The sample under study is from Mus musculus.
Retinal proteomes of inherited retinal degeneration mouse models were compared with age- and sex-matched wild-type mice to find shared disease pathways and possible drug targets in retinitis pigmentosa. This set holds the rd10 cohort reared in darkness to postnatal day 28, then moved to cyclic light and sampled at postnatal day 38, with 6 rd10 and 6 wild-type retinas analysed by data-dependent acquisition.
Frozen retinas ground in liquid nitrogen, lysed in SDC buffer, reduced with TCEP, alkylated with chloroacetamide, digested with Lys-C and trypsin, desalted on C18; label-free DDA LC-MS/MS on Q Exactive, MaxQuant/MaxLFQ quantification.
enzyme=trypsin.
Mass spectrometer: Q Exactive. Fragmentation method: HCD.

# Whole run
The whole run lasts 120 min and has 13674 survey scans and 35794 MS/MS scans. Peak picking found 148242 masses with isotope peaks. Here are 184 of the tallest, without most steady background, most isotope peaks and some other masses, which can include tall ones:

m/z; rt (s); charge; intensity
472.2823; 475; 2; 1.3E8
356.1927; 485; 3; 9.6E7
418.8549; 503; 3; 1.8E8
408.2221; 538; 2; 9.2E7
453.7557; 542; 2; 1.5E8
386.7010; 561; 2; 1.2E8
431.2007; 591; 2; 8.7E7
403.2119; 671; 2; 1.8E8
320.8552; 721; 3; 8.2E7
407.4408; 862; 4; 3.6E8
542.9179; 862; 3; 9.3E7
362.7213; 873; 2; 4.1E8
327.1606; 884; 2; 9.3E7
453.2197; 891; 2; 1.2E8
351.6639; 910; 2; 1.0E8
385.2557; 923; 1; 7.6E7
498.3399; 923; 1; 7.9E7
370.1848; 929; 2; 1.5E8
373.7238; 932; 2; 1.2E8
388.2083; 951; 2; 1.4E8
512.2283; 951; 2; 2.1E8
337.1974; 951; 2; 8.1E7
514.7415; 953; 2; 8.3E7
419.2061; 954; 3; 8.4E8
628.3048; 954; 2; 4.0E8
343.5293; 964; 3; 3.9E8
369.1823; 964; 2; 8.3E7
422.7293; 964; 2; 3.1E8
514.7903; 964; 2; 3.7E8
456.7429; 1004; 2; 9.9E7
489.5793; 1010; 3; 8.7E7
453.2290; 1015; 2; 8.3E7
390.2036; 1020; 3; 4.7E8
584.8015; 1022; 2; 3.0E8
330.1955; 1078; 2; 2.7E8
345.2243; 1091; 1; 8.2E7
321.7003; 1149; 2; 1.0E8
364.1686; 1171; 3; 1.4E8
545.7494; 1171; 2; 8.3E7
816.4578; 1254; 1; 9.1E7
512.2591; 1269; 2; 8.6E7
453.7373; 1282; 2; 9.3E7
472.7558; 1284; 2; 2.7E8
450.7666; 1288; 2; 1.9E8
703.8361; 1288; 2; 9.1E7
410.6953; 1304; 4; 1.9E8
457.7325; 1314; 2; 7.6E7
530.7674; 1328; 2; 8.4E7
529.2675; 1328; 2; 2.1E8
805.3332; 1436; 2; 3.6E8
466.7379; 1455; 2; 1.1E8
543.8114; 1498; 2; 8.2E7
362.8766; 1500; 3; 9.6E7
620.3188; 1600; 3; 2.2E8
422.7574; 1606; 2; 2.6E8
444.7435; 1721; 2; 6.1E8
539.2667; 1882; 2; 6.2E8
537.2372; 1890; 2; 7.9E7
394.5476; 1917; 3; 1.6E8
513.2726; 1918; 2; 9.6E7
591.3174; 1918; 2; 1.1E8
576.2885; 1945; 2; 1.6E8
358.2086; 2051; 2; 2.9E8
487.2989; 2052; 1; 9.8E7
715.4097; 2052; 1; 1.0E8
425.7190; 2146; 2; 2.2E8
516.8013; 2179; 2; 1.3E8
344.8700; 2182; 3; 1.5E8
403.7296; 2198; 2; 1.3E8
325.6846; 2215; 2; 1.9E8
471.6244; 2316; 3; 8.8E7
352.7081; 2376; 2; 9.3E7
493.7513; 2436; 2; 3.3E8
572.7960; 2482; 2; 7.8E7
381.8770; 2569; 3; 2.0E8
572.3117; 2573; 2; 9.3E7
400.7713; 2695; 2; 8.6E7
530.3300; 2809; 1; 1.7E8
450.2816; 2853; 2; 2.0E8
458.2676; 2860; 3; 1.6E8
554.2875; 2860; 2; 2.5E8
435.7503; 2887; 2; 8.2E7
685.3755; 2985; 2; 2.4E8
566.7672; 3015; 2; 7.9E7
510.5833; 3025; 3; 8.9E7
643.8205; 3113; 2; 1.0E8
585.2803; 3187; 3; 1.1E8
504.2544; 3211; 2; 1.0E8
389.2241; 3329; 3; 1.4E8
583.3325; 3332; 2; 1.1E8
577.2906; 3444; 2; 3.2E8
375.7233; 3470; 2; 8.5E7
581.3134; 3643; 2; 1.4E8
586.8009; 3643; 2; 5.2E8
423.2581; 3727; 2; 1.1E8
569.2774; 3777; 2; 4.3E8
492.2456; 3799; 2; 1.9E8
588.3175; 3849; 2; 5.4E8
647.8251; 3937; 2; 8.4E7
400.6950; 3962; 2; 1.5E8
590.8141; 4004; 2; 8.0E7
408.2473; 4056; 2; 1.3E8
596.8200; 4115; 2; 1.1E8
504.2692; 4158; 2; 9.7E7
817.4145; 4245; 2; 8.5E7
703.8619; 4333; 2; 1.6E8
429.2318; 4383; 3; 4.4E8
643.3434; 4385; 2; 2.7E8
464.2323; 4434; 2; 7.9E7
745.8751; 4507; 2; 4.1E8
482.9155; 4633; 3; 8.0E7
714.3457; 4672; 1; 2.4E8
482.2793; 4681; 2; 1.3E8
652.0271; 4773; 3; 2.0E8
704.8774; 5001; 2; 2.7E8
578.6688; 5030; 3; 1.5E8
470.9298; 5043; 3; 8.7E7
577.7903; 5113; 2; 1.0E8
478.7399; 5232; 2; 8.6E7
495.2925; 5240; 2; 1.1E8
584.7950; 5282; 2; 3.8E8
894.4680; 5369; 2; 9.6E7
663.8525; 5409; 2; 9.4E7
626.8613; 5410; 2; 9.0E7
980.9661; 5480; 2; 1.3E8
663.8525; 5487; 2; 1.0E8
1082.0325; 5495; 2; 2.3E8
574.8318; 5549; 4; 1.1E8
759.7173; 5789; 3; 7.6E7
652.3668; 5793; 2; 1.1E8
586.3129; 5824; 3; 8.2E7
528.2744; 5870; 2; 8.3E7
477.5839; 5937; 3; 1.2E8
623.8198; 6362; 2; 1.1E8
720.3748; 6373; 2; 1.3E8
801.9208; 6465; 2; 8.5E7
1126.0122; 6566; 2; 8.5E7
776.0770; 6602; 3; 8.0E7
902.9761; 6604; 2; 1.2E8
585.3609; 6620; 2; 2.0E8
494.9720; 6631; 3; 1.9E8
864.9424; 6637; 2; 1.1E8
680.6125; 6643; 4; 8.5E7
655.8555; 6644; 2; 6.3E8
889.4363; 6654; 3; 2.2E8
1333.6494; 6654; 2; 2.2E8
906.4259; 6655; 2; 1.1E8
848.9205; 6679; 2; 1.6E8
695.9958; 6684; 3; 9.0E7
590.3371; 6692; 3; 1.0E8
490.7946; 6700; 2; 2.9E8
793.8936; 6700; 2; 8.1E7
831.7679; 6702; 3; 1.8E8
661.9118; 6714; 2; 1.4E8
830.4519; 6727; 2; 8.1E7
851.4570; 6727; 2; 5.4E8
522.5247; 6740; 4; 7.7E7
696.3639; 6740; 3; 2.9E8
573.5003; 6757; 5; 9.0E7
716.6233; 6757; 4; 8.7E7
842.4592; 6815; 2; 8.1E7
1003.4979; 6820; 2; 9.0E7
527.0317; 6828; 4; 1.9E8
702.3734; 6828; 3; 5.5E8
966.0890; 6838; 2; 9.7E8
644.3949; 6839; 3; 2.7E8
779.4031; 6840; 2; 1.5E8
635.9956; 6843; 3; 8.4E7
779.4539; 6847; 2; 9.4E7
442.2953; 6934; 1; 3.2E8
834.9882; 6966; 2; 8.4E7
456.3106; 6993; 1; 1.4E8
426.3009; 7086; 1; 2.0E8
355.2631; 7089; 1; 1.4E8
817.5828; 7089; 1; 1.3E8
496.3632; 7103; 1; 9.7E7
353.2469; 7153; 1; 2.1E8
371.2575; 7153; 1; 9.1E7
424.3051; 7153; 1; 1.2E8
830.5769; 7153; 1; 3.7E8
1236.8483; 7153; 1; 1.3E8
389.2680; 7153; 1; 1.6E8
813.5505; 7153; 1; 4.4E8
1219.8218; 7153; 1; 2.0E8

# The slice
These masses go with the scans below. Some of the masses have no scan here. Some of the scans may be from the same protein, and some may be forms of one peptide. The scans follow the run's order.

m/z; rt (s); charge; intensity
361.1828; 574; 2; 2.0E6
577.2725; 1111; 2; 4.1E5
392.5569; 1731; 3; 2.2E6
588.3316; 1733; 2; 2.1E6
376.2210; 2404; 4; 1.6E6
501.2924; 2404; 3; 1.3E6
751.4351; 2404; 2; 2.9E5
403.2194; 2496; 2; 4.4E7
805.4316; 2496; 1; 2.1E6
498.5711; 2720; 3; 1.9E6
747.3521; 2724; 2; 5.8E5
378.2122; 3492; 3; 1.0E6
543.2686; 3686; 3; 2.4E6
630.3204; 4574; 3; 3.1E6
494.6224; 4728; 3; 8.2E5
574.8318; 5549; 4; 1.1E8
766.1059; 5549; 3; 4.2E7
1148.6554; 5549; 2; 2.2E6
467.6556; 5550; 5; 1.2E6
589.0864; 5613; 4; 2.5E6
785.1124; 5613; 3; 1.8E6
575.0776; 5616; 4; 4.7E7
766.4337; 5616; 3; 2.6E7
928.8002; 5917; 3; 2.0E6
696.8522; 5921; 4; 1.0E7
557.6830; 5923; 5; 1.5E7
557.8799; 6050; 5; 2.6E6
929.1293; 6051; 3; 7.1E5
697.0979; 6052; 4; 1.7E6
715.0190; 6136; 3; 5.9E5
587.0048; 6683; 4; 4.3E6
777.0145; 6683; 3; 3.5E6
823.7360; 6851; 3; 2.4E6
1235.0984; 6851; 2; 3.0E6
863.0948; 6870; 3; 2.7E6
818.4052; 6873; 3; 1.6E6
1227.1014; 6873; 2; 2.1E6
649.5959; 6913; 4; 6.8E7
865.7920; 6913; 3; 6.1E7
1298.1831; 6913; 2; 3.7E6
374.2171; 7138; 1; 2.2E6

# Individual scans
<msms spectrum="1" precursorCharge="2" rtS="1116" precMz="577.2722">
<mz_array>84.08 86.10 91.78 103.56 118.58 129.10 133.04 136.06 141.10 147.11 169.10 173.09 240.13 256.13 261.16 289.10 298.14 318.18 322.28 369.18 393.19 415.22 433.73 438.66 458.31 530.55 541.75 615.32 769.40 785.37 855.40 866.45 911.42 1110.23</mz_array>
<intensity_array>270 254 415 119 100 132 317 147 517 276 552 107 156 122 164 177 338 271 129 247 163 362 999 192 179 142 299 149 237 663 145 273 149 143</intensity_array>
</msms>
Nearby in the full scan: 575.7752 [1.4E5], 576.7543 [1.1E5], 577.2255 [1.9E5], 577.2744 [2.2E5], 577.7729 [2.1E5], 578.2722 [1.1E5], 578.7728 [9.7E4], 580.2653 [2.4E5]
Fragment annotation:
147.11  y1 +K
785.37  y7
393.19  y7^2
541.75  y10^2 +PAE
169.10  b2 +AP
240.13  b3 +A
369.18  b4 +E
129.10  y1-H2O
141.10  a2
298.14  PAE internal
84.08  imm K-NH3
Possible identities: {"APAEPPEGEEK": "very high"}
Source protein: Chromodomain-helicase-DNA-binding protein 4 (Chd4, Q6PDQ2)

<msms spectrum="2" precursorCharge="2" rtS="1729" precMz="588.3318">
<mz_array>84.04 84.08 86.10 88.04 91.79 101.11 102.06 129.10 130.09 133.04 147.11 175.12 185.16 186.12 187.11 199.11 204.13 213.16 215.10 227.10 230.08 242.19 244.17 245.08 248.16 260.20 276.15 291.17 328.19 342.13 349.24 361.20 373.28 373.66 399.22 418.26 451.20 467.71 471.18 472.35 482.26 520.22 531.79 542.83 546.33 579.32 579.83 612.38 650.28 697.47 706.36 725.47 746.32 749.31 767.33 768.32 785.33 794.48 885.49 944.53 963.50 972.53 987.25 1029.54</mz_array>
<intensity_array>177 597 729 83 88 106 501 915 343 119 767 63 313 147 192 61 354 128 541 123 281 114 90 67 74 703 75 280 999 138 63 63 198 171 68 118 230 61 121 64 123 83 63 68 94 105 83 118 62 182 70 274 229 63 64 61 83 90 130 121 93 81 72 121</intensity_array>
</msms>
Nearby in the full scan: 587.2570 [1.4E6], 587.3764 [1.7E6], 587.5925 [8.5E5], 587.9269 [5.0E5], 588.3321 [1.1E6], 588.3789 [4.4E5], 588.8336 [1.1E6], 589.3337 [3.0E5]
Fragment annotation:
147.11  y1 +K
204.13  y2 +G
291.17  y3 +S
451.20  y4 +C[+57.0215]
706.36  y7 +AAI
963.50  y9 +TR
482.26  y9^2
531.79  y10^2 +V
213.16  b2 +LV
612.38  b6
725.47  b7 +I
885.49  b8 +C[+57.0215]
972.53  b9 +S
1029.54  b10 +G
129.10  y1-H2O
130.09  y1-NH3
186.12  y2-H2O
187.11  y2-NH3
185.16  a2
697.47  a7
944.53  a9
579.32  prec-H2O^2
84.08  imm K-NH3
86.10  imm L/I
101.11  imm K
133.04  imm C(cam)
Possible identities: {"LVTRAAIC[+57.0215]SGK": "very high"}
Source protein: Glyceraldehyde-3-phosphate dehydrogenase (Gapdh, P16858)

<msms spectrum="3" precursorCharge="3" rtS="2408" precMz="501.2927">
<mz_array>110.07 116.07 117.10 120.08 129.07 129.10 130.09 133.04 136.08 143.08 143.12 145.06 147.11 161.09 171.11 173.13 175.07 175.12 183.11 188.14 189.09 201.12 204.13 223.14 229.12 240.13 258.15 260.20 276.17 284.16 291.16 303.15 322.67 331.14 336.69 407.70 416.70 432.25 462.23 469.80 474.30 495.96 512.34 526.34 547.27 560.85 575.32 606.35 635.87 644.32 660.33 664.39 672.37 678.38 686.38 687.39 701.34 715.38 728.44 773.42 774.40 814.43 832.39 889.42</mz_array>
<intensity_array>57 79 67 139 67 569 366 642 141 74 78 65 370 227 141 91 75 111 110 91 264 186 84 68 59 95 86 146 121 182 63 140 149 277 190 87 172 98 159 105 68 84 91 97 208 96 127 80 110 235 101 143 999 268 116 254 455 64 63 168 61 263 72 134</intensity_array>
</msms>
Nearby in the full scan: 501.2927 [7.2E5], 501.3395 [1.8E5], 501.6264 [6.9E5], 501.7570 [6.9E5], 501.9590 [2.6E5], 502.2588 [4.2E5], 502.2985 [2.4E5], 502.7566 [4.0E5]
Compared with scan 2, the neutral mass is about 326.21 Da heavier. The peaks in common include that scan's y1, y2 and y3.
Fragment annotation:
147.11  y1 +K
204.13  y2 +G
291.16  y3 +S
171.11  b2 +IG
469.80  b9^2
526.34  b10^2 +I
606.35  b11^2 +C[+57.0215]
678.38  b13^2 +SG
129.10  y1-H2O
130.09  y1-NH3
686.38  y13-NH3^2
143.12  a2
133.04  imm C(cam)
Possible identities: {"IGRLVTRAAIC[+57.0215]SGK": "high"}
Source protein: Glyceraldehyde-3-phosphate dehydrogenase (Gapdh, P16858)

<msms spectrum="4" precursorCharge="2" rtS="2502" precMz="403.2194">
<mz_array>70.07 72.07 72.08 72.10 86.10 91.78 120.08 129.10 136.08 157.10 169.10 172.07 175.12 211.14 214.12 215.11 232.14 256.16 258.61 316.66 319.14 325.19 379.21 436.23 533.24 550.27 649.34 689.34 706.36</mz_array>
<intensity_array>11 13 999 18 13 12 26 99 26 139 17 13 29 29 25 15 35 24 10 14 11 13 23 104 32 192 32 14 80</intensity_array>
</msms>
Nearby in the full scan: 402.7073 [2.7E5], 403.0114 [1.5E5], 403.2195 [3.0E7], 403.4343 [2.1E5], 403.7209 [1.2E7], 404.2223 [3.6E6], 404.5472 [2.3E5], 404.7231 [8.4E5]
Fragment annotation:
175.12  y1 +R
232.14  y2 +G
379.21  y3 +F
436.23  y4 +G
550.27  y5 +N
649.34  y6 +V
706.36  y7 +G
157.10  b2 +VG
256.16  b3 +V
215.11  y2-NH3
533.24  y5-NH3
316.66  y6-NH3^2
689.34  y7-NH3
129.10  a2
172.07  NG internal
214.12  VN internal
319.14  NGF internal
72.08  imm V
120.08  imm F
Possible identities: {"VGVNGFGR": "very high"}
Source protein: Glyceraldehyde-3-phosphate dehydrogenase (Gapdh, P16858)

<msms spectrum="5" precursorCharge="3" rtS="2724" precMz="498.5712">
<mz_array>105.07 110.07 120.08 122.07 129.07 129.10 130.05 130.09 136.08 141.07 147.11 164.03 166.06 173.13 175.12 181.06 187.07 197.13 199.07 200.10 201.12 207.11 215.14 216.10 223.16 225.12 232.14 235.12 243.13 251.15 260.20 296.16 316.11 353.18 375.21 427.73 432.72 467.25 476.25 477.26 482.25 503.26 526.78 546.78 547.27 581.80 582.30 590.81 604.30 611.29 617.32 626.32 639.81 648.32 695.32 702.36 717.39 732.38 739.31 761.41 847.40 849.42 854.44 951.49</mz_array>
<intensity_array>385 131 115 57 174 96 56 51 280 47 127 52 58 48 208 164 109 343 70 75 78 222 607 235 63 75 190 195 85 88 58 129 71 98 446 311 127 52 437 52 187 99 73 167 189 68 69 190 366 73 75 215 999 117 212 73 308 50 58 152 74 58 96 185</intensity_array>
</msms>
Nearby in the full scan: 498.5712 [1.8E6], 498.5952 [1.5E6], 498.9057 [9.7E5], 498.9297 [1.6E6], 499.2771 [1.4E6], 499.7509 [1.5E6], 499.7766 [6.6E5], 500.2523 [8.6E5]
Fragment annotation:
175.12  y1 +R
432.72  y7^2
482.25  y8^2 +V
546.78  y9^2 +E
611.29  y10^2 +E
639.81  y11^2 +G
216.10  b2 +SQ
732.38  y6-NH3
847.40  y7-NH3
695.32  y12-NH3^2
199.07  b2-NH3
316.11  GEE internal
120.08  imm F
547.27  y9^2 iso1
Possible identities: {"SQGEEVDFARAER": "very high"}
Source protein: N(G),N(G)-dimethylarginine dimethylaminohydrolase 1 (Ddah1, Q9CWS0)
Probable co-eluting peptide: EIAGATPHITAAEGR [z=3] - y2 232.14, b2 243.13, y5 503.26, y6 604.30, y7 717.39, y8 854.44, y9 951.49

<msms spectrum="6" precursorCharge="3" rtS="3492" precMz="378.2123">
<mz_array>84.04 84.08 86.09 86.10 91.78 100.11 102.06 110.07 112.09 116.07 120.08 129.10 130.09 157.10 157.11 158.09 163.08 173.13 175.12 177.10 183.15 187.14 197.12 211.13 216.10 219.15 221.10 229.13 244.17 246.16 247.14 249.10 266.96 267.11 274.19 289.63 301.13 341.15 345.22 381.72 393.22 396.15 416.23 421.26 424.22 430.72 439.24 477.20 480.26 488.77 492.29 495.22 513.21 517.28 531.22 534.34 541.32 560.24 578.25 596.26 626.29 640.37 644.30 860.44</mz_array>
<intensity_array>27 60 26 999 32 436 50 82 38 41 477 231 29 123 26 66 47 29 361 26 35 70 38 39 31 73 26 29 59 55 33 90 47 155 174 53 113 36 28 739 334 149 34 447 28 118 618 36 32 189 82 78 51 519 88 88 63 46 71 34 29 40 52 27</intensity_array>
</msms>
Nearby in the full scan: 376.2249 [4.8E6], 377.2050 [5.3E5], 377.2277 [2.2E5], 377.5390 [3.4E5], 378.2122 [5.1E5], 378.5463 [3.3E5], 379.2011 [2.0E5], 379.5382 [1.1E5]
Fragment annotation:
175.12  y1 +R
345.22  y3 +IG
381.72  y7^2
439.24  y8^2 +N[+0.9840]
488.77  y9^2 +V
517.28  y10^2 +G
157.10  b2 +VG
157.11  y1-H2O
158.09  y1-NH3
541.32  y5-NH3
860.44  y8-NH3
430.72  y8-NH3^2
480.26  y9-NH3^2
129.10  a2
86.10  imm L/I
112.09  imm R-NH3
120.08  imm F
Possible identities: {"VGVN[+0.9840]GFGRIGR": "very high"}
Source protein: Glyceraldehyde-3-phosphate dehydrogenase (Gapdh, P16858)

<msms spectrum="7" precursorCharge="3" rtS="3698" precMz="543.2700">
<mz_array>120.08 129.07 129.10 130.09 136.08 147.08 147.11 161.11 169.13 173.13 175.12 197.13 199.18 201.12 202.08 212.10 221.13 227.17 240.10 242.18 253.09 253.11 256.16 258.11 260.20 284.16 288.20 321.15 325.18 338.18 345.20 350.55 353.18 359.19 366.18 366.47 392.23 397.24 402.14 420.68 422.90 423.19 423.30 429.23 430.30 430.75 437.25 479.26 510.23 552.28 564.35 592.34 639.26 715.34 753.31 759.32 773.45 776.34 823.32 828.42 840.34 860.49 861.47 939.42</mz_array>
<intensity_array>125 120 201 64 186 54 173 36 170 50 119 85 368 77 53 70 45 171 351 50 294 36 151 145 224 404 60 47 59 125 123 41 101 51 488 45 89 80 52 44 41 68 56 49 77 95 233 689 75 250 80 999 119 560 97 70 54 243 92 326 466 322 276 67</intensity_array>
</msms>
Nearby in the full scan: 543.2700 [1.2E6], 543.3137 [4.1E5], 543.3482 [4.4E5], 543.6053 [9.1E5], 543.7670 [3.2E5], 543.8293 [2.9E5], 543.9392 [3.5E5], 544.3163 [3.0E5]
Fragment annotation:
147.11  y1 +K
423.19  y3 +M[+15.9949]E
212.10  y3^2
639.26  y5 +SE
753.31  y6 +N
840.34  y7 +S
420.68  y7^2
253.09  b2 +DH
366.18  b3 +L
479.26  b4 +L
592.34  b5 +I
345.20  b6^2 +P
129.10  y1-H2O
130.09  y1-NH3
359.19  y3-CH4SO
776.34  y7-CH4SO
823.32  y7-NH3
510.23  y9-NH3^2
338.18  a3
564.35  a5
284.16  PVS internal
397.24  IPVS internal
Possible identities: {"DHLLIPVSNSEM[+15.9949]EK": "very high"}
Source protein: N(G),N(G)-dimethylarginine dimethylaminohydrolase 1 (Ddah1, Q9CWS0)

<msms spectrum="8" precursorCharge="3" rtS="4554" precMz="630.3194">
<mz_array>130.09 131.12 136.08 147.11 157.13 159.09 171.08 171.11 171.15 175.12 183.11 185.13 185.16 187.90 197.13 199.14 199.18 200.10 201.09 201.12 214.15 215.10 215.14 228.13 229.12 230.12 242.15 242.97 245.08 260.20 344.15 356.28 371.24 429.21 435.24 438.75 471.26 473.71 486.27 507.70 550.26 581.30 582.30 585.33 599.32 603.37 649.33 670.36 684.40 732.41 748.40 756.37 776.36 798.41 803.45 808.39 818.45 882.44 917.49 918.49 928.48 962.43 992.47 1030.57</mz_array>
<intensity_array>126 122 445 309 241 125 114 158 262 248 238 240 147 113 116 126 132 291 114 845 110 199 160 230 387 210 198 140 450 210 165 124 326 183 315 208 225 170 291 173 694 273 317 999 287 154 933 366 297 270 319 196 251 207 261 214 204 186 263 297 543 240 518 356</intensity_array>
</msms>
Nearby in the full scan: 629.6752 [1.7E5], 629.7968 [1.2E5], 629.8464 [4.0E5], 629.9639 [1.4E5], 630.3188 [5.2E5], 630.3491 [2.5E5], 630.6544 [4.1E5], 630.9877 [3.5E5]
Fragment annotation:
175.12  y1 +R
435.24  y3 +IM[+15.9949]
550.26  y4 +D
649.33  y5 +V
748.40  y6 +V
992.47  y8 +DE
242.15  b2 +LQ
471.26  b4 +QT
599.32  b5 +Q
670.36  b6 +A
798.41  b7 +Q
371.24  y3-CH4SO
486.27  y4-CH4SO
585.33  y5-CH4SO
684.40  y6-CH4SO
928.48  y8-CH4SO
581.30  b5-H2O
582.30  b5-NH3
214.15  a2
344.15  VDE internal
429.21  QTQA internal
Possible identities: {"LQQTQAQVDEVVDIM[+15.9949]R": "very high"}
Source protein: Vesicle-associated membrane protein 2 (Vamp2, P63044)

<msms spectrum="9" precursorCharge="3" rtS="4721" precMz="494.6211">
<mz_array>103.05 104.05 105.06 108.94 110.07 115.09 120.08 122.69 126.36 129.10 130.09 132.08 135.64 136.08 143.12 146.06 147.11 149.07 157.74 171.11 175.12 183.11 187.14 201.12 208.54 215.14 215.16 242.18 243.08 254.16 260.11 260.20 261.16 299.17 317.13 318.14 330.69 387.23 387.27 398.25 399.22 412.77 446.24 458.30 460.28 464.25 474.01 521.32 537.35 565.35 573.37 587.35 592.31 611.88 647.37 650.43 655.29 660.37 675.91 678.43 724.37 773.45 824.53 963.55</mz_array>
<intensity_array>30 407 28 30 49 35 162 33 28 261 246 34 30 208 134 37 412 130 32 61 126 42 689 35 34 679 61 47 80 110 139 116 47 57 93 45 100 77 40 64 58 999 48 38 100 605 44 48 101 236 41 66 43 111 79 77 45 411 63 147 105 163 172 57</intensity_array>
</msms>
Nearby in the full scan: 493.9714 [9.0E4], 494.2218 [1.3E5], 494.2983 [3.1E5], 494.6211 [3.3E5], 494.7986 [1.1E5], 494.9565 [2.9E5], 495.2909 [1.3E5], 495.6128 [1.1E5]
Fragment annotation:
147.11  y1 +K
260.20  y2 +I
187.14  y3^2 +I
824.53  y7
412.77  y7^2
611.88  y11^2
675.91  y12^2 +Q
260.11  b2 +MQ
317.13  b3 +G
129.10  y1-H2O
130.09  y1-NH3
242.18  y2-H2O
243.08  b2-NH3
299.17  QGI internal
399.22  GILD internal
565.35  PRPTI internal
678.43  PRPTII internal
104.05  imm M
105.06  imm M iso1
Possible identities: {"MQGILDPRPTIIK": "very high"}
Source protein: Gephyrin (Gphn, Q8BUV3)

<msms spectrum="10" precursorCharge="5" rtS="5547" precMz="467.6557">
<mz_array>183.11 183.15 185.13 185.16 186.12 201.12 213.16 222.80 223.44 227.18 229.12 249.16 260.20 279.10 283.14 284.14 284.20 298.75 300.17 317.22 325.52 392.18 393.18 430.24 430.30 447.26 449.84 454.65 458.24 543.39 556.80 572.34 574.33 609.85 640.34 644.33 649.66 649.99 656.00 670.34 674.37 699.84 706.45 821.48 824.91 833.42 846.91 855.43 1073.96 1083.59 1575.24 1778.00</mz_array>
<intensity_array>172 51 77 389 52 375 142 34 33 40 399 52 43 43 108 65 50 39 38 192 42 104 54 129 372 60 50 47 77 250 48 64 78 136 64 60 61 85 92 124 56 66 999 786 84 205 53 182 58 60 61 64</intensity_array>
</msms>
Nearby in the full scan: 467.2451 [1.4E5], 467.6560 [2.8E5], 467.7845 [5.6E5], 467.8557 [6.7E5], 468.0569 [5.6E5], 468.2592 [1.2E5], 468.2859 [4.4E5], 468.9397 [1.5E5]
Fragment annotation:
260.20  y2 +IK
572.34  y5 +PTN
699.84  y11^2
855.43  y14^2 +PIT
670.34  y17^3 +NGK
213.16  b2 +LV
185.16  a2
Possible identities: {"LVINGKPITIFQERDPTNIK with a calcium ion in place of two protons (+37.947 Da); the site is not settled": "low"}
Source protein: Glyceraldehyde-3-phosphate dehydrogenase (Gapdh, P16858), if the peptide is right

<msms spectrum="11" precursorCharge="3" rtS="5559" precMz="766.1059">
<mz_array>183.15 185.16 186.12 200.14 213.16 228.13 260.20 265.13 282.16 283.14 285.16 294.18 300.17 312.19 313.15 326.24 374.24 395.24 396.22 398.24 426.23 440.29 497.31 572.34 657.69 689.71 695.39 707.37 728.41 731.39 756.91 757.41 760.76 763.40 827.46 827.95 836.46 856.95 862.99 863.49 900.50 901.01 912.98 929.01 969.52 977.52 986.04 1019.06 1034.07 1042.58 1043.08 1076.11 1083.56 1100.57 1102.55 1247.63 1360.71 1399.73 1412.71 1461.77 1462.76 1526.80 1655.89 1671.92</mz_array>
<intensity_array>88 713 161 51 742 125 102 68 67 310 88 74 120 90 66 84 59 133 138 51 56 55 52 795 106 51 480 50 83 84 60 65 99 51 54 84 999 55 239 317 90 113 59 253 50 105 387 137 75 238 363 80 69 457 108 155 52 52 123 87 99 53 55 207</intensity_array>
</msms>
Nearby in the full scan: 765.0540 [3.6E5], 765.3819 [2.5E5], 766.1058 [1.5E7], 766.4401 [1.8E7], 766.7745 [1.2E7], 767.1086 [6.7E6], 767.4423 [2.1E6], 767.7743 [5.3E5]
Fragment annotation:
260.20  y2 +IK
374.24  y3 +N
572.34  y5 +PT
1100.57  y9
1247.63  y10 +F
1360.71  y11 +I
1461.77  y12 +T
731.39  y12^2
1671.92  y14 +PI
836.46  y14^2
900.50  y15^2 +K
929.01  y16^2 +G
986.04  y17^2 +N
657.69  y17^3
1042.58  y18^2 +I
695.39  y18^3
728.41  y19^3 +V
213.16  b2 +LV
326.24  b3 +I
440.29  b4 +N
497.31  b5 +G
862.99  b15^2
1019.06  b18^2 +PTN
827.46  y14-H2O^2
827.95  y14-NH3^2
977.52  y17-NH3^2
1034.07  y18-NH3^2
185.16  a2
186.12  GK internal
200.14  IN-CO internal
228.13  IN internal
285.16  ING internal
294.18  PIT-H2O internal
300.17  NGK internal
312.19  PIT internal
313.15  PTN internal
426.23  PTNI internal
863.49  b15^2 iso1
901.01  y15^2 iso1
1043.08  y18^2 iso1
1462.76  y12 iso1
Possible identities: {"LVINGKPITIFQERDPTNIK": "very high"}
Source protein: Glyceraldehyde-3-phosphate dehydrogenase (Gapdh, P16858)

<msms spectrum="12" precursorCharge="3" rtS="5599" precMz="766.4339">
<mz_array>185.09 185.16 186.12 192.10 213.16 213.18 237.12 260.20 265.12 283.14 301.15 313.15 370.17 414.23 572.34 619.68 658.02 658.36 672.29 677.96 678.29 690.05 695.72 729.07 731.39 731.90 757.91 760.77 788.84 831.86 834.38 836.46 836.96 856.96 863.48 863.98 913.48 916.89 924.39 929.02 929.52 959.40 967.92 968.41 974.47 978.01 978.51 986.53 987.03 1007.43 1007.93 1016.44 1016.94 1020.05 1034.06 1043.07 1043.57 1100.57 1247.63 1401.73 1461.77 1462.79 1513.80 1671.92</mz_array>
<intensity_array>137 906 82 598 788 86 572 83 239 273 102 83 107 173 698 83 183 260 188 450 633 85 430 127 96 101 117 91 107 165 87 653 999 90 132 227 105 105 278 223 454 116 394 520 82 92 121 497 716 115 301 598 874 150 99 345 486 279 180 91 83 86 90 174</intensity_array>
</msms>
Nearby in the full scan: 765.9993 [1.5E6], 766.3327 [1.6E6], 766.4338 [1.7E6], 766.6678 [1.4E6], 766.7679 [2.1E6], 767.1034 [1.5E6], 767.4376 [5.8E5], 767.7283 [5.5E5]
Against scan 11, this peptide measures about 0.98 Da heavier. The peaks in common include scan 11's y5, y9, y10, y12, y12^2, y14, y14^2 and y16^2. Moved by the same mass, divided by the ion's charge: scan 11's b15^2 to 863.48, y17^2 to 986.53, y17^3 to 658.02, y18^2 to 1043.07, y18^3 to 695.72.
Fragment annotation:
260.20  y2 +IK
572.34  y5 +PTN
1100.57  y9
1247.63  y10 +F
1461.77  y12 +TI
731.39  y12^2
1671.92  y14 +PI
836.46  y14^2
929.02  y16^2 +GK
986.53  y17^2 +N[+0.9840]
658.02  y17^3
1043.07  y18^2 +I
695.72  y18^3
213.16  b2 +LV
863.48  b15^2
978.01  y17-NH3^2
1034.06  y18-H2O^2
185.16  a2
760.77  prec-NH3^3
301.15  N[+0.9840]GK internal
313.15  PTN internal
414.23  IN[+0.9840]GK internal
658.36  y17^3 iso1
836.96  y14^2 iso1
863.98  b15^2 iso1
929.52  y16^2 iso1
978.51  y17-NH3^2 iso1
987.03  y17^2 iso1
1043.57  y18^2 iso1
Possible identities: {"LVIN[+0.9840]GKPITIFQERDPTNIK": "high"}
Source protein: Glyceraldehyde-3-phosphate dehydrogenase (Gapdh, P16858)

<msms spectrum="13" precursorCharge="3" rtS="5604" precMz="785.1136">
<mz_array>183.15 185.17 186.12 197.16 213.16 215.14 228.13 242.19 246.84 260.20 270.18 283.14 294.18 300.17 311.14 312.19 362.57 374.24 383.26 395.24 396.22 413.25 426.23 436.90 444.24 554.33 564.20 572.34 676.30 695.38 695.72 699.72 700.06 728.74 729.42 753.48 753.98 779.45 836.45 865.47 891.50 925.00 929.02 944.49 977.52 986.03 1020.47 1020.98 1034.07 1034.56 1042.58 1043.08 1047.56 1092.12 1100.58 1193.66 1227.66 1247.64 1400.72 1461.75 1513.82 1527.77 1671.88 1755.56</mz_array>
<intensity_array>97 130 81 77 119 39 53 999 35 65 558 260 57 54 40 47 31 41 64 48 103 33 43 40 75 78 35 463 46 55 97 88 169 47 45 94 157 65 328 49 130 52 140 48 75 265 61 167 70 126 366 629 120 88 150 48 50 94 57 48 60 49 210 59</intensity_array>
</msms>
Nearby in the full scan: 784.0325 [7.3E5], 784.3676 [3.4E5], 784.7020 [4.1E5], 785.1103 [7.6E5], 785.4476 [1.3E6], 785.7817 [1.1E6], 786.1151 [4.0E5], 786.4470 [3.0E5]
Compared with scan 11, the neutral mass is about 57.02 Da heavier. Recurring here: scan 11's y9, y10, y12, y14^2, y16^2, y17^2, y18^2 and y18^3. Moved by the same mass, divided by the ion's charge: scan 11's b2 to 270.18, b3 to 383.26, b5 to 554.33, b15^2 to 891.50, b18^2 to 1047.56.
Fragment annotation:
260.20  y2 +IK
374.24  y3 +N
572.34  y5 +PT
1100.58  y9
1247.64  y10 +F
1461.75  y12 +TI
1671.88  y14 +PI
836.45  y14^2
929.02  y16^2 +GK
986.03  y17^2 +N
1042.58  y18^2 +I
695.38  y18^3
1092.12  y19^2 +V
270.18  b2 +[+57.0215]-LV
383.26  b3 +I
554.33  b5 +NG
891.50  b15^2
1047.56  b18^2 +PTN
977.52  y17-NH3^2
1034.07  y18-NH3^2
242.19  a2
779.45  prec-NH3^3
185.17  VI-CO internal
186.12  GK internal
213.16  VI internal
215.14  IT internal
228.13  IN internal
294.18  PIT-H2O internal
300.17  NGK internal
312.19  PIT internal
413.25  INGK internal
426.23  PTNI internal
695.72  y18^3 iso1
1043.08  y18^2 iso1
Possible identities: {"[+57.0215]-LVINGKPITIFQERDPTNIK": "high"}
Source protein: Glyceraldehyde-3-phosphate dehydrogenase (Gapdh, P16858)

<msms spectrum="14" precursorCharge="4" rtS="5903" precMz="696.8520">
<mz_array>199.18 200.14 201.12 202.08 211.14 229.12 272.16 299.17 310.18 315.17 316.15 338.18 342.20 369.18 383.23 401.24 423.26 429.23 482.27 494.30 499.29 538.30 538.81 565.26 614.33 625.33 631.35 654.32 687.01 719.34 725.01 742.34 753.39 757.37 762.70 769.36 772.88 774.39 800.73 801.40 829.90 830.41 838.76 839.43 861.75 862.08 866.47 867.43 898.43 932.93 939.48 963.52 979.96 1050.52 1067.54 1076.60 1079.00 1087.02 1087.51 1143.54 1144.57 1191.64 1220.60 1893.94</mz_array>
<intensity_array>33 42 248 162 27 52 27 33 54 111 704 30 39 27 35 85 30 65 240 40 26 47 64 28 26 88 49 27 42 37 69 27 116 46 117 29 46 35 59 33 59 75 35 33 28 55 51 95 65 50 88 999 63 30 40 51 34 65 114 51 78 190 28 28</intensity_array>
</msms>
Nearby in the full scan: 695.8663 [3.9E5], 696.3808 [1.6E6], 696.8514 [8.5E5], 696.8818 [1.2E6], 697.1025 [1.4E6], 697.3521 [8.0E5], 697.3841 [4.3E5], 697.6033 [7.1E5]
Fragment annotation:
310.18  y2 +YK
423.26  y3 +L
494.30  y4 +A
631.35  y5 +H
939.48  y8 +GNH
1067.54  y9 +Q
772.88  y13^2
829.90  y14^2 +N
898.43  y15^2 +H
979.96  y16^2 +Y
1087.02  y18^2 +DV
725.01  y18^3
1143.54  y19^2 +I
762.70  y19^3
867.43  y22^3 +SNL
272.16  b3 +ALS
499.29  b5 +NL
614.33  y5-NH3
1050.52  y9-NH3
369.18  b4-NH3
482.27  b5-NH3
299.17  IQG internal
315.17  LSN internal
342.20  LID internal
1087.51  y18^2 iso1
Possible identities: {"ALSNLIDVYHNYSNIQGNHHALYK": "very high"}
Source protein: Protein S100-A8 (S100a8, P27005)

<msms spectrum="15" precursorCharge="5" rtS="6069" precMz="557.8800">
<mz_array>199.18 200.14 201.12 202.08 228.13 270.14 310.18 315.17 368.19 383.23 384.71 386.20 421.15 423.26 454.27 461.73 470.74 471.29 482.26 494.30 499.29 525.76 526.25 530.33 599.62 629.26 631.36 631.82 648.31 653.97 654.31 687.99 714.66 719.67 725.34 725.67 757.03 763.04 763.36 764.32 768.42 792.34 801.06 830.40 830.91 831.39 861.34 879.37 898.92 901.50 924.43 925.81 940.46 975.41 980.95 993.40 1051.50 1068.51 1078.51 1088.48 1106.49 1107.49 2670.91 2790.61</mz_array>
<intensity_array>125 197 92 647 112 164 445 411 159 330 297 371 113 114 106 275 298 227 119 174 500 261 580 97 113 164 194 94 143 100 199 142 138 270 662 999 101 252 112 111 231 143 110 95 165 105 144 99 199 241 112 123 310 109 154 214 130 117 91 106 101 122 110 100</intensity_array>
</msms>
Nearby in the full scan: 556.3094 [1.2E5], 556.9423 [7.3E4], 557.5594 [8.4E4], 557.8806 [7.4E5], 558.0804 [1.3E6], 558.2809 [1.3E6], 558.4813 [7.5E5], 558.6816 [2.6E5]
Relative to scan 14, this peptide measures about 0.98 Da heavier. Recurring here: that scan's b5, y2, y3, y4 and y5. Moved by the same mass, divided by the ion's charge: that scan's y8 to 940.46, y9 to 1068.51, y14^2 to 830.40, y15^2 to 898.92, y18^3 to 725.34.
Fragment annotation:
310.18  y2 +YK
423.26  y3 +L
494.30  y4 +A
631.36  y5 +H
768.42  y6 +H
384.71  y6^2
940.46  y8 +GN[+0.9840]
470.74  y8^2
1068.51  y9 +Q
830.40  y14^2
898.92  y15^2 +H
599.62  y15^3
653.97  y16^3 +Y
725.34  y18^3 +DV
763.04  y19^3 +I
386.20  b4
499.29  b5 +L
1051.50  y9-NH3
526.25  y9-NH3^2
1078.51  y18-H2O^2
368.19  b4-H2O
482.26  b5-NH3
471.29  a5
200.14  NL-CO internal
201.12  LS internal
202.08  SN internal
228.13  NL internal
315.17  LSN internal
654.31  y16^3 iso1
725.67  y18^3 iso1
Possible identities: {"ALSNLIDVYHNYSNIQGN[+0.9840]HHALYK": "very high"}
Source protein: Protein S100-A8 (S100a8, P27005)

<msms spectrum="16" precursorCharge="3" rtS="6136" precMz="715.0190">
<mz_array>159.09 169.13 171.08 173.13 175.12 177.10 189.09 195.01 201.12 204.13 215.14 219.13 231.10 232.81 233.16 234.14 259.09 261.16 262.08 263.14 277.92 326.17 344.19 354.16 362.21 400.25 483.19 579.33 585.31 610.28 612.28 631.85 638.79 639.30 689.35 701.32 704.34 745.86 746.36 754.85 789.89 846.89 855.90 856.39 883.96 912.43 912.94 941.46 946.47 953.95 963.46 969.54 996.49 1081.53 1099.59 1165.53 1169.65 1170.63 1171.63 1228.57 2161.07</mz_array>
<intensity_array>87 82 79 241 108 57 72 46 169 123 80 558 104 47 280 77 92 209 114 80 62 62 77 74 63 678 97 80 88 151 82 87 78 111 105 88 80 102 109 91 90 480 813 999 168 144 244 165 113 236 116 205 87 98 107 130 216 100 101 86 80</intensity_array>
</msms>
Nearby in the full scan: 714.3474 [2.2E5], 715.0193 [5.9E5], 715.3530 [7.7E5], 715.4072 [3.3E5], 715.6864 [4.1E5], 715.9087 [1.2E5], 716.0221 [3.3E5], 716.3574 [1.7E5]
Fragment annotation:
219.13  y2 +SL
259.09  b2 +EE
1165.53  b9
704.34  b11^2 +EL
754.85  b12^2 +T
855.90  b14^2 +SD
912.43  b15^2 +L
201.12  y2-H2O
354.16  b3-H2O
638.79  b10-H2O^2
745.86  b12-H2O^2
846.89  b14-H2O^2
953.95  b16-H2O^2
231.10  a2
746.36  b12-H2O^2 iso1
856.39  b14^2 iso1
912.94  b15^2 iso1
Possible identities: {"EELEEEHRIELTSDLTSL": "high"}
Source protein: Matrix-remodelling associated 7 (Mxra7, Q9D1T2)

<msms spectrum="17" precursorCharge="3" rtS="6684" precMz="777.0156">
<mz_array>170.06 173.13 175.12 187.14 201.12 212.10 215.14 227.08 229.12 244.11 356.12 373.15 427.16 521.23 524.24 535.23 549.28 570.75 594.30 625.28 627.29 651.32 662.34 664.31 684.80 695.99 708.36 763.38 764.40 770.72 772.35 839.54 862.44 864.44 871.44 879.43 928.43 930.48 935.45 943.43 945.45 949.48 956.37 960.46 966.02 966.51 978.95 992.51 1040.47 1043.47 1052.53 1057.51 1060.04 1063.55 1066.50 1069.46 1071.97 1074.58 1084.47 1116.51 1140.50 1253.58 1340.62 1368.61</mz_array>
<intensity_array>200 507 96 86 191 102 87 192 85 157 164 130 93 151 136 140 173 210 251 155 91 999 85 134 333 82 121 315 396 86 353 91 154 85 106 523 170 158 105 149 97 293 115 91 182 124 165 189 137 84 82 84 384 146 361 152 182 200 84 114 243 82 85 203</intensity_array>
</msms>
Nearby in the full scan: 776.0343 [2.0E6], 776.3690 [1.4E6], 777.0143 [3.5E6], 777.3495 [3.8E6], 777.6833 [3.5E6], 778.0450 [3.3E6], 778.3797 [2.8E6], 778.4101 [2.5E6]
Fragment annotation:
212.10  y3^2 +M[+15.9949]EK
524.24  y4 +T
625.28  y5 +T
772.35  y6 +F
928.43  y8 +GV
1116.51  y10 +ST
943.43  y17^2
978.95  y18^2 +A
1043.47  y19^2 +E
1071.97  y20^2 +G
244.11  b2 +WG
373.15  b3 +E
708.36  y6-CH4SO
864.44  y8-CH4SO
1052.53  y10-CH4SO
Possible identities: {"WGEAGAEYVVESTGVFTTM[+15.9949]EK plus a sodium ion in place of a proton (+21.982 Da), site not determined": "high"}
Source protein: Glyceraldehyde-3-phosphate dehydrogenase (Gapdh, P16858)

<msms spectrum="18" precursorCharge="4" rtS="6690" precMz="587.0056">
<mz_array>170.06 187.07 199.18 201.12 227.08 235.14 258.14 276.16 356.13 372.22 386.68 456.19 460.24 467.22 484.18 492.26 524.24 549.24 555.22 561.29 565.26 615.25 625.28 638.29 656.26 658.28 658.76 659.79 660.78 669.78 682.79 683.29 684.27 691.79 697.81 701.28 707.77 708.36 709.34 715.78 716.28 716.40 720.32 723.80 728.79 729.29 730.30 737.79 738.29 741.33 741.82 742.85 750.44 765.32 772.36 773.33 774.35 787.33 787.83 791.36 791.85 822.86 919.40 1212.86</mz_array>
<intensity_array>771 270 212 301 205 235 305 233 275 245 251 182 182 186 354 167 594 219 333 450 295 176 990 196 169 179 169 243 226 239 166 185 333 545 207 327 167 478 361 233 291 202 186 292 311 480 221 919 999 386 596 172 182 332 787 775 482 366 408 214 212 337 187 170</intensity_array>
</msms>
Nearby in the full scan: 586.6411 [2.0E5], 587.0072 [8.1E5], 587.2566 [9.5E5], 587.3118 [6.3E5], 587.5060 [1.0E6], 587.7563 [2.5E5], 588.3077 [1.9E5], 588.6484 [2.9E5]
Fragment annotation:
276.16  y2 +EK
524.24  y4 +TM[+15.9949]
625.28  y5 +T
772.36  y6 +F
386.68  y6^2
691.79  y12^2
741.33  y13^2 +V
822.86  y14^2 +Y
701.28  b7
258.14  y2-H2O
460.24  y4-CH4SO
561.29  y5-CH4SO
708.36  y6-CH4SO
659.79  y12-CH4SO^2
682.79  y12-H2O^2
709.34  y13-CH4SO^2
683.29  b7-H2O
741.82  y13^2 iso1
Possible identities: {"WGEAGAEYVVESTGVFTTM[+15.9949]EK + a potassium ion in place of a proton (+37.956 Da) (site open)": "low"}
Source protein: Glyceraldehyde-3-phosphate dehydrogenase (Gapdh, P16858), if the peptide is right

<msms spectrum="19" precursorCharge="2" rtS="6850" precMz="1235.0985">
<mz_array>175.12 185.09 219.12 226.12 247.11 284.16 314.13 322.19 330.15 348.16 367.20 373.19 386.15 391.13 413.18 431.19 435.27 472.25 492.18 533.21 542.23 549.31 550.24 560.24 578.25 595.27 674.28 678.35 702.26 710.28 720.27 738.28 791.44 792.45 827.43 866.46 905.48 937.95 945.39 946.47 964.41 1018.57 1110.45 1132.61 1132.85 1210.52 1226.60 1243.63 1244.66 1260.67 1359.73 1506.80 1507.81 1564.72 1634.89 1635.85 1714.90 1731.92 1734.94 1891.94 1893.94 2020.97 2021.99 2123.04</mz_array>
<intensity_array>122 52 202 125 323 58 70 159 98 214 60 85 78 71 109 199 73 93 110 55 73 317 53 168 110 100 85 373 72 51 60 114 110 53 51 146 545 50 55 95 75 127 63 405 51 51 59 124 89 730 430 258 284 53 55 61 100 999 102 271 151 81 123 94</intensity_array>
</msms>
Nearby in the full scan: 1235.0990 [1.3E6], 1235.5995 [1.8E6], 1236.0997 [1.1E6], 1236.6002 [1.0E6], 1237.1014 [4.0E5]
Fragment annotation:
175.12  y1 +R
322.19  y2 +F
435.27  y3 +L
549.31  y4 +N
678.35  y5 +E
791.44  y6 +I
905.48  y7 +N
1018.57  y8 +I
1132.61  y9 +N
1260.67  y10 +Q
1359.73  y11 +V
1506.80  y12 +F
1731.92  y14 +PQ
866.46  y14^2
1891.94  y15 +C[+57.0215]
946.47  y15^2
2020.97  y16 +E
247.11  b2 +M[+15.9949]V
348.16  b3 +T
578.25  b5 +TE
738.28  b6 +C[+57.0215]
1110.45  b9 +PQF
1564.72  b13
1243.63  y10-NH3
1714.90  y14-NH3
937.95  y15-NH3^2
284.16  b3-CH4SO
330.15  b3-H2O
431.19  b4-H2O
560.24  b5-H2O
674.28  b6-CH4SO
720.27  b6-H2O
219.12  a2
710.28  a6
226.12  PQ internal
373.19  PQF internal
386.15  C[+57.0215]PQ internal
391.13  TEC[+57.0215] internal
472.25  PQFV internal
492.18  TTEC[+57.0215] internal
533.21  C[+57.0215]PQF internal
1507.81  y12 iso1
2021.99  y16 iso1
Possible identities: {"M[+15.9949]VTTEC[+57.0215]PQFVQNINIENLFR": "very high"}
Source protein: Protein S100-A8 (S100a8, P27005)

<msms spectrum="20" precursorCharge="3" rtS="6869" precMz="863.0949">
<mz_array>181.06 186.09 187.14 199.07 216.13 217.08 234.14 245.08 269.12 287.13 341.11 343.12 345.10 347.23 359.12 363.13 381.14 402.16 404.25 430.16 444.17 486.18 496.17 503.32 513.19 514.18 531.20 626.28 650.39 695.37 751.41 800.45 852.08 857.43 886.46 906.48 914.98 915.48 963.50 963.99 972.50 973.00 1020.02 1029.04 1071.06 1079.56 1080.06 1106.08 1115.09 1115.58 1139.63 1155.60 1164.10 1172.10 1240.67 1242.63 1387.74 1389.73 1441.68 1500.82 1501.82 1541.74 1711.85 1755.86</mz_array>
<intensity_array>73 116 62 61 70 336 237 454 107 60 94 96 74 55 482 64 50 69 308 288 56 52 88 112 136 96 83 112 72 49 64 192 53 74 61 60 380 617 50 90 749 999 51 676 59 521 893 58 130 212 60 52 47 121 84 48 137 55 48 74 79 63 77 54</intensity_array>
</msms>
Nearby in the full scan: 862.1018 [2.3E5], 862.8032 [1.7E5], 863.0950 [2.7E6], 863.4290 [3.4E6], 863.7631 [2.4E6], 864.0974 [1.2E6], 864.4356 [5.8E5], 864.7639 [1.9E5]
Fragment annotation:
234.14  y2 +SK
347.23  y3 +L
404.25  y4 +G
503.32  y5 +V
650.39  y6 +F
1139.63  y10
1240.67  y11 +T
1387.74  y12 +F
1500.82  y13 +L
800.45  y14^2 +V
886.46  y16^2 +GD
914.98  y17^2 +G
972.50  y18^2 +D
1029.04  y19^2 +L
1079.56  y20^2 +T
1115.09  y21^2 +A
1172.10  y22^2 +N
245.08  b2 +DE
359.12  b3 +N
430.16  b4 +A
531.20  b5 +T
216.13  y2-H2O
963.50  y18-H2O^2
963.99  y18-NH3^2
1020.02  y19-H2O^2
1071.06  y20-NH3^2
1106.08  y21-H2O^2
341.11  b3-H2O
514.18  b5-NH3
626.28  b6-H2O
217.08  a2
402.16  a4
857.43  prec-NH3^3
186.09  NA internal
269.12  NAT-H2O internal
287.13  NAT internal
345.10  DGGD internal
915.48  y17^2 iso1
973.00  y18^2 iso1
1080.06  y20^2 iso1
1501.82  y13 iso1
Possible identities: {"DENATLDGGDVLFTGREFFVGLSK": "very high"}
Source protein: N(G),N(G)-dimethylarginine dimethylaminohydrolase 1 (Ddah1, Q9CWS0)

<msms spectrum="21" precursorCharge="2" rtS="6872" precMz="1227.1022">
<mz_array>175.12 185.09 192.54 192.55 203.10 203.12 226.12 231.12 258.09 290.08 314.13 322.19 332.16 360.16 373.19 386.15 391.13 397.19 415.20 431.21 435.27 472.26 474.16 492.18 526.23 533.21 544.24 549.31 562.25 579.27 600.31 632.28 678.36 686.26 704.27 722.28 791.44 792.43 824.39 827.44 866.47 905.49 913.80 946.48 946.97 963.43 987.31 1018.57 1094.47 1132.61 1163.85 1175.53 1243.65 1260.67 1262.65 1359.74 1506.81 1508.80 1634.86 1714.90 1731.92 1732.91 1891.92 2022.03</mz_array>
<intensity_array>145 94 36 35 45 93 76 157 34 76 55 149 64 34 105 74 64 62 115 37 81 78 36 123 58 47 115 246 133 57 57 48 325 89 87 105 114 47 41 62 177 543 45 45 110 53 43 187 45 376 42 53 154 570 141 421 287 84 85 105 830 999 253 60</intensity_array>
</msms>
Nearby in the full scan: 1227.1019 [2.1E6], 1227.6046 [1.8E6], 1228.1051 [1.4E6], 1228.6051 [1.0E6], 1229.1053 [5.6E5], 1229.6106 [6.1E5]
Against scan 19, this peptide measures about 15.99 Da lighter. Shared peaks include that scan's y8, y9, y10, y11, y12, y14, y14^2 and y15^2. Moved by the same mass: scan 19's b2 to 231.12, b3 to 332.16, b5 to 562.25, b6 to 722.28, b9 to 1094.47.
Fragment annotation:
175.12  y1 +R
322.19  y2 +F
435.27  y3 +L
549.31  y4 +N
678.36  y5 +E
791.44  y6 +I
905.49  y7 +N
1018.57  y8 +I
1132.61  y9 +N
1260.67  y10 +Q
1359.74  y11 +V
1506.81  y12 +F
1634.86  y13 +Q
1731.92  y14 +P
866.47  y14^2
946.48  y15^2 +C[+57.0215]
231.12  b2 +MV
332.16  b3 +T
562.25  b5 +TE
722.28  b6 +C[+57.0215]
1094.47  b9 +PQF
1243.65  y10-NH3
1714.90  y14-NH3
415.20  b4-H2O
544.24  b5-H2O
704.27  b6-H2O
1175.53  b10-H2O
203.12  a2
185.09  TT-H2O internal
203.10  TT internal
226.12  PQ internal
258.09  C[+57.0215]P internal
290.08  EC[+57.0215] internal
373.19  PQF internal
386.15  C[+57.0215]PQ internal
391.13  TEC[+57.0215] internal
431.21  VTTE internal
472.26  PQFV internal
492.18  TTEC[+57.0215] internal
533.21  C[+57.0215]PQF internal
600.31  PQFVQ internal
1732.91  y14 iso1
Possible identities: {"MVTTEC[+57.0215]PQFVQNINIENLFR": "very high"}
Source protein: Protein S100-A8 (S100a8, P27005)

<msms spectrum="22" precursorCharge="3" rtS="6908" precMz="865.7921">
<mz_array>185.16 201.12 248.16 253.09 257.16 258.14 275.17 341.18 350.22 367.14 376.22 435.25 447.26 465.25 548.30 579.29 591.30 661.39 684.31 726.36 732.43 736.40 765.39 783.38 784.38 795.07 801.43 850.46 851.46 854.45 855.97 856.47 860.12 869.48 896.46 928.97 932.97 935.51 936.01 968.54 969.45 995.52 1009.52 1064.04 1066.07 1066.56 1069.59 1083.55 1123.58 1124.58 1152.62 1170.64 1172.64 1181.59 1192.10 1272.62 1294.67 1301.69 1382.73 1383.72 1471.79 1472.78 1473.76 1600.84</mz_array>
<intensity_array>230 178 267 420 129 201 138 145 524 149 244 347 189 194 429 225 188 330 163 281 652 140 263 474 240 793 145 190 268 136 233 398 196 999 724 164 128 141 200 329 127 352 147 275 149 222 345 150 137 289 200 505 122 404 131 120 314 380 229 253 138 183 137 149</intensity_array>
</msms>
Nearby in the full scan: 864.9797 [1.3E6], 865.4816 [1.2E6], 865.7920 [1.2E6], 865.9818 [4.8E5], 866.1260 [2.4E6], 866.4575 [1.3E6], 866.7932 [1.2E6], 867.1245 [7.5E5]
Fragment annotation:
275.17  y2 +QK
376.22  y3 +T
447.26  y4 +A
548.30  y5 +T
661.39  y6 +I
732.43  y7 +A
869.48  y8 +H
435.25  y8^2
968.54  y9 +V
1069.59  y10 +T
1170.64  y11 +T
1301.69  y12 +M
1471.79  y14 +GL
736.40  y14^2
1600.84  y15 +E
850.46  y16^2 +V
935.51  y18^2 +GI
1066.07  y20^2 +NF
1123.58  y21^2 +D
1192.10  y22^2 +H
795.07  y22^3
350.22  b3 +VIH
465.25  b4 +D
579.29  b5 +N
726.36  b6 +F
783.38  b7 +G
896.46  b8 +I
995.52  b9 +V
1124.58  b10 +E
1181.59  b11 +G
591.30  b11^2
1294.67  b12 +L
257.16  y2-H2O
258.14  y2-NH3
851.46  y8-H2O
1152.62  y11-H2O
185.16  a2
860.12  prec-NH3^3
201.12  TV internal
253.09  HD internal
367.14  HDN internal
936.01  y18^2 iso1
1066.56  y20^2 iso1
Possible identities: {"VIHDNFGIVEGLMTTVHAITATQK": "very high"}
Source protein: Glyceraldehyde-3-phosphate dehydrogenase (Gapdh, P16858)

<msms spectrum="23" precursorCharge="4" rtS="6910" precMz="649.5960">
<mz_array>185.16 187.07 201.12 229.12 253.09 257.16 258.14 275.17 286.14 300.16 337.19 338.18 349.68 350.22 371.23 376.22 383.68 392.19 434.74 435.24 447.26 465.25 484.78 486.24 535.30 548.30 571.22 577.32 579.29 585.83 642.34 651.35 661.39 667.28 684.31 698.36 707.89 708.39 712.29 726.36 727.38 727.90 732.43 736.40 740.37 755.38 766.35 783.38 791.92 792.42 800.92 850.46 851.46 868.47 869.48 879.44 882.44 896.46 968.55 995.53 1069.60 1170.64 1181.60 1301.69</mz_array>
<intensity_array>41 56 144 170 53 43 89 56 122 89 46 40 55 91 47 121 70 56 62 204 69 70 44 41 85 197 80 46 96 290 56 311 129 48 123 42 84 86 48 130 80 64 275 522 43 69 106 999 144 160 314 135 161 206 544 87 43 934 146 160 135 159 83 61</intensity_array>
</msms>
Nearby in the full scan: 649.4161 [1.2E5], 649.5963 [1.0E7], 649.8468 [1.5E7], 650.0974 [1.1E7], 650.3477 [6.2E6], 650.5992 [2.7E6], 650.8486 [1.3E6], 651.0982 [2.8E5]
The same neutral mass as scan 22, in a different charge state and at about the same time. Recurring here: that scan's y8, y8^2, y9, y10, y11, y12, y14^2 and y16^2.
Fragment annotation:
275.17  y2 +QK
376.22  y3 +T
447.26  y4 +A
548.30  y5 +T
661.39  y6 +I
732.43  y7 +A
869.48  y8 +H
435.24  y8^2
968.55  y9 +V
484.78  y9^2
1069.60  y10 +T
535.30  y10^2
1170.64  y11 +T
585.83  y11^2
1301.69  y12 +M
651.35  y12^2
707.89  y13^2 +L
736.40  y14^2 +G
800.92  y15^2 +E
850.46  y16^2 +V
350.22  b3 +VIH
465.25  b4 +D
579.29  b5 +N
726.36  b6 +F
783.38  b7 +G
392.19  b7^2
896.46  b8 +I
995.53  b9 +V
1181.60  b11 +EG
257.16  y2-H2O
258.14  y2-NH3
577.32  y11-NH3^2
642.34  y12-H2O^2
791.92  y15-H2O^2
766.35  b7-NH3
383.68  b7-NH3^2
879.44  b8-NH3
185.16  a2
698.36  a6
755.38  a7
868.47  a8
187.07  EG internal
201.12  TV internal
229.12  VE internal
253.09  HD internal
286.14  VEG internal
300.16  EGL internal
338.18  TVH internal
708.39  y13^2 iso1
792.42  y15-H2O^2 iso1
Possible identities: {"VIHDNFGIVEGLMTTVHAITATQK": "very high"}
Source protein: Glyceraldehyde-3-phosphate dehydrogenase (Gapdh, P16858)

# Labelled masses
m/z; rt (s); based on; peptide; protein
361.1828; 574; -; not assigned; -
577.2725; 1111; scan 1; APAEPPEGEEK; Chd4
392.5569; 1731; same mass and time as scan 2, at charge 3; LVTRAAIC[+57.0215]SGK; Gapdh
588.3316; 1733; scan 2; LVTRAAIC[+57.0215]SGK; Gapdh
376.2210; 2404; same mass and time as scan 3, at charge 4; IGRLVTRAAIC[+57.0215]SGK; Gapdh
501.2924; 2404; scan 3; IGRLVTRAAIC[+57.0215]SGK; Gapdh
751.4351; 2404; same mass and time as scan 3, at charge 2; IGRLVTRAAIC[+57.0215]SGK; Gapdh
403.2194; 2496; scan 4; VGVNGFGR; Gapdh
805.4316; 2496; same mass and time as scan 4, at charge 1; VGVNGFGR; Gapdh
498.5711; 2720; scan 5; SQGEEVDFARAER; Ddah1
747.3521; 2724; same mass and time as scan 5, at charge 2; SQGEEVDFARAER; Ddah1
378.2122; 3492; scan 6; VGVN[+0.9840]GFGRIGR; Gapdh
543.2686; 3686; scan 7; DHLLIPVSNSEM[+15.9949]EK; Ddah1
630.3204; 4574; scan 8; LQQTQAQVDEVVDIM[+15.9949]R; Vamp2
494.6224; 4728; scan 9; MQGILDPRPTIIK; Gphn
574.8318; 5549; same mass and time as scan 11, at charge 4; LVINGKPITIFQERDPTNIK; Gapdh
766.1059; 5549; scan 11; LVINGKPITIFQERDPTNIK; Gapdh
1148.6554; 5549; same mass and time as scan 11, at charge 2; LVINGKPITIFQERDPTNIK; Gapdh
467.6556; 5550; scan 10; LVINGKPITIFQERDPTNIK plus a calcium ion in place of two protons (+37.947 Da), site not determined (only a guess); Gapdh, if the peptide is right
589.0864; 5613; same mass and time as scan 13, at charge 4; [+57.0215]-LVINGKPITIFQERDPTNIK; Gapdh
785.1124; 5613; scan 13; [+57.0215]-LVINGKPITIFQERDPTNIK; Gapdh
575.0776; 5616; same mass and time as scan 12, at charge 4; LVIN[+0.9840]GKPITIFQERDPTNIK; Gapdh
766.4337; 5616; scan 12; LVIN[+0.9840]GKPITIFQERDPTNIK; Gapdh
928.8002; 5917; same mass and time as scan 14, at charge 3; ALSNLIDVYHNYSNIQGNHHALYK; S100a8
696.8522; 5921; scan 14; ALSNLIDVYHNYSNIQGNHHALYK; S100a8
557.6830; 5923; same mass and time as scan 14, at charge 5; ALSNLIDVYHNYSNIQGNHHALYK; S100a8
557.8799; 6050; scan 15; ALSNLIDVYHNYSNIQGN[+0.9840]HHALYK; S100a8
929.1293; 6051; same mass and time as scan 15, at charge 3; ALSNLIDVYHNYSNIQGN[+0.9840]HHALYK; S100a8
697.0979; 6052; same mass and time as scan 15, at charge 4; ALSNLIDVYHNYSNIQGN[+0.9840]HHALYK; S100a8
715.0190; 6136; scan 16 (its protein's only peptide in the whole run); EELEEEHRIELTSDLTSL; Mxra7 (rests on one peptide)
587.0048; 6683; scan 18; WGEAGAEYVVESTGVFTTM[+15.9949]EK plus a potassium ion in place of a proton (+37.956 Da), site not determined (only a guess); Gapdh, if the peptide is right
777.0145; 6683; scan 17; WGEAGAEYVVESTGVFTTM[+15.9949]EK with a sodium ion in place of a proton (+21.982 Da); the site is not settled; Gapdh
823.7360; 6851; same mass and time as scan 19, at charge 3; M[+15.9949]VTTEC[+57.0215]PQFVQNINIENLFR; S100a8
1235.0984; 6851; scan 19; M[+15.9949]VTTEC[+57.0215]PQFVQNINIENLFR; S100a8
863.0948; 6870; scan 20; DENATLDGGDVLFTGREFFVGLSK; Ddah1
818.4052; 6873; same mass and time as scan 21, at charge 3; MVTTEC[+57.0215]PQFVQNINIENLFR; S100a8
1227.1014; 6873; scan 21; MVTTEC[+57.0215]PQFVQNINIENLFR; S100a8
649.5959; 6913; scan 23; VIHDNFGIVEGLMTTVHAITATQK; Gapdh
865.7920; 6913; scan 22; VIHDNFGIVEGLMTTVHAITATQK; Gapdh
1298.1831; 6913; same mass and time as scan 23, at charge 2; VIHDNFGIVEGLMTTVHAITATQK; Gapdh
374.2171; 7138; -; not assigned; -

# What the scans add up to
- Scans 2, 3, 4, 6, 11, 12, 13, 17, 22 and 23: 7 peptides of Glyceraldehyde-3-phosphate dehydrogenase (Gapdh, P16858). These scans cover residues 4-25, 65-105 and 161-184 of its 333 residues. Scans 10 and 18 may belong here too.
- Scans 5, 7 and 20: 3 peptides of N(G),N(G)-dimethylarginine dimethylaminohydrolase 1 (Ddah1, Q9CWS0). These scans cover residues 33-45, 121-144 and 254-267 of its 285 residues.
- Scans 14, 15, 19 and 21: 2 peptides of Protein S100-A8 (S100a8, P27005). These scans cover residues 8-31 and 37-56 of its 89 residues.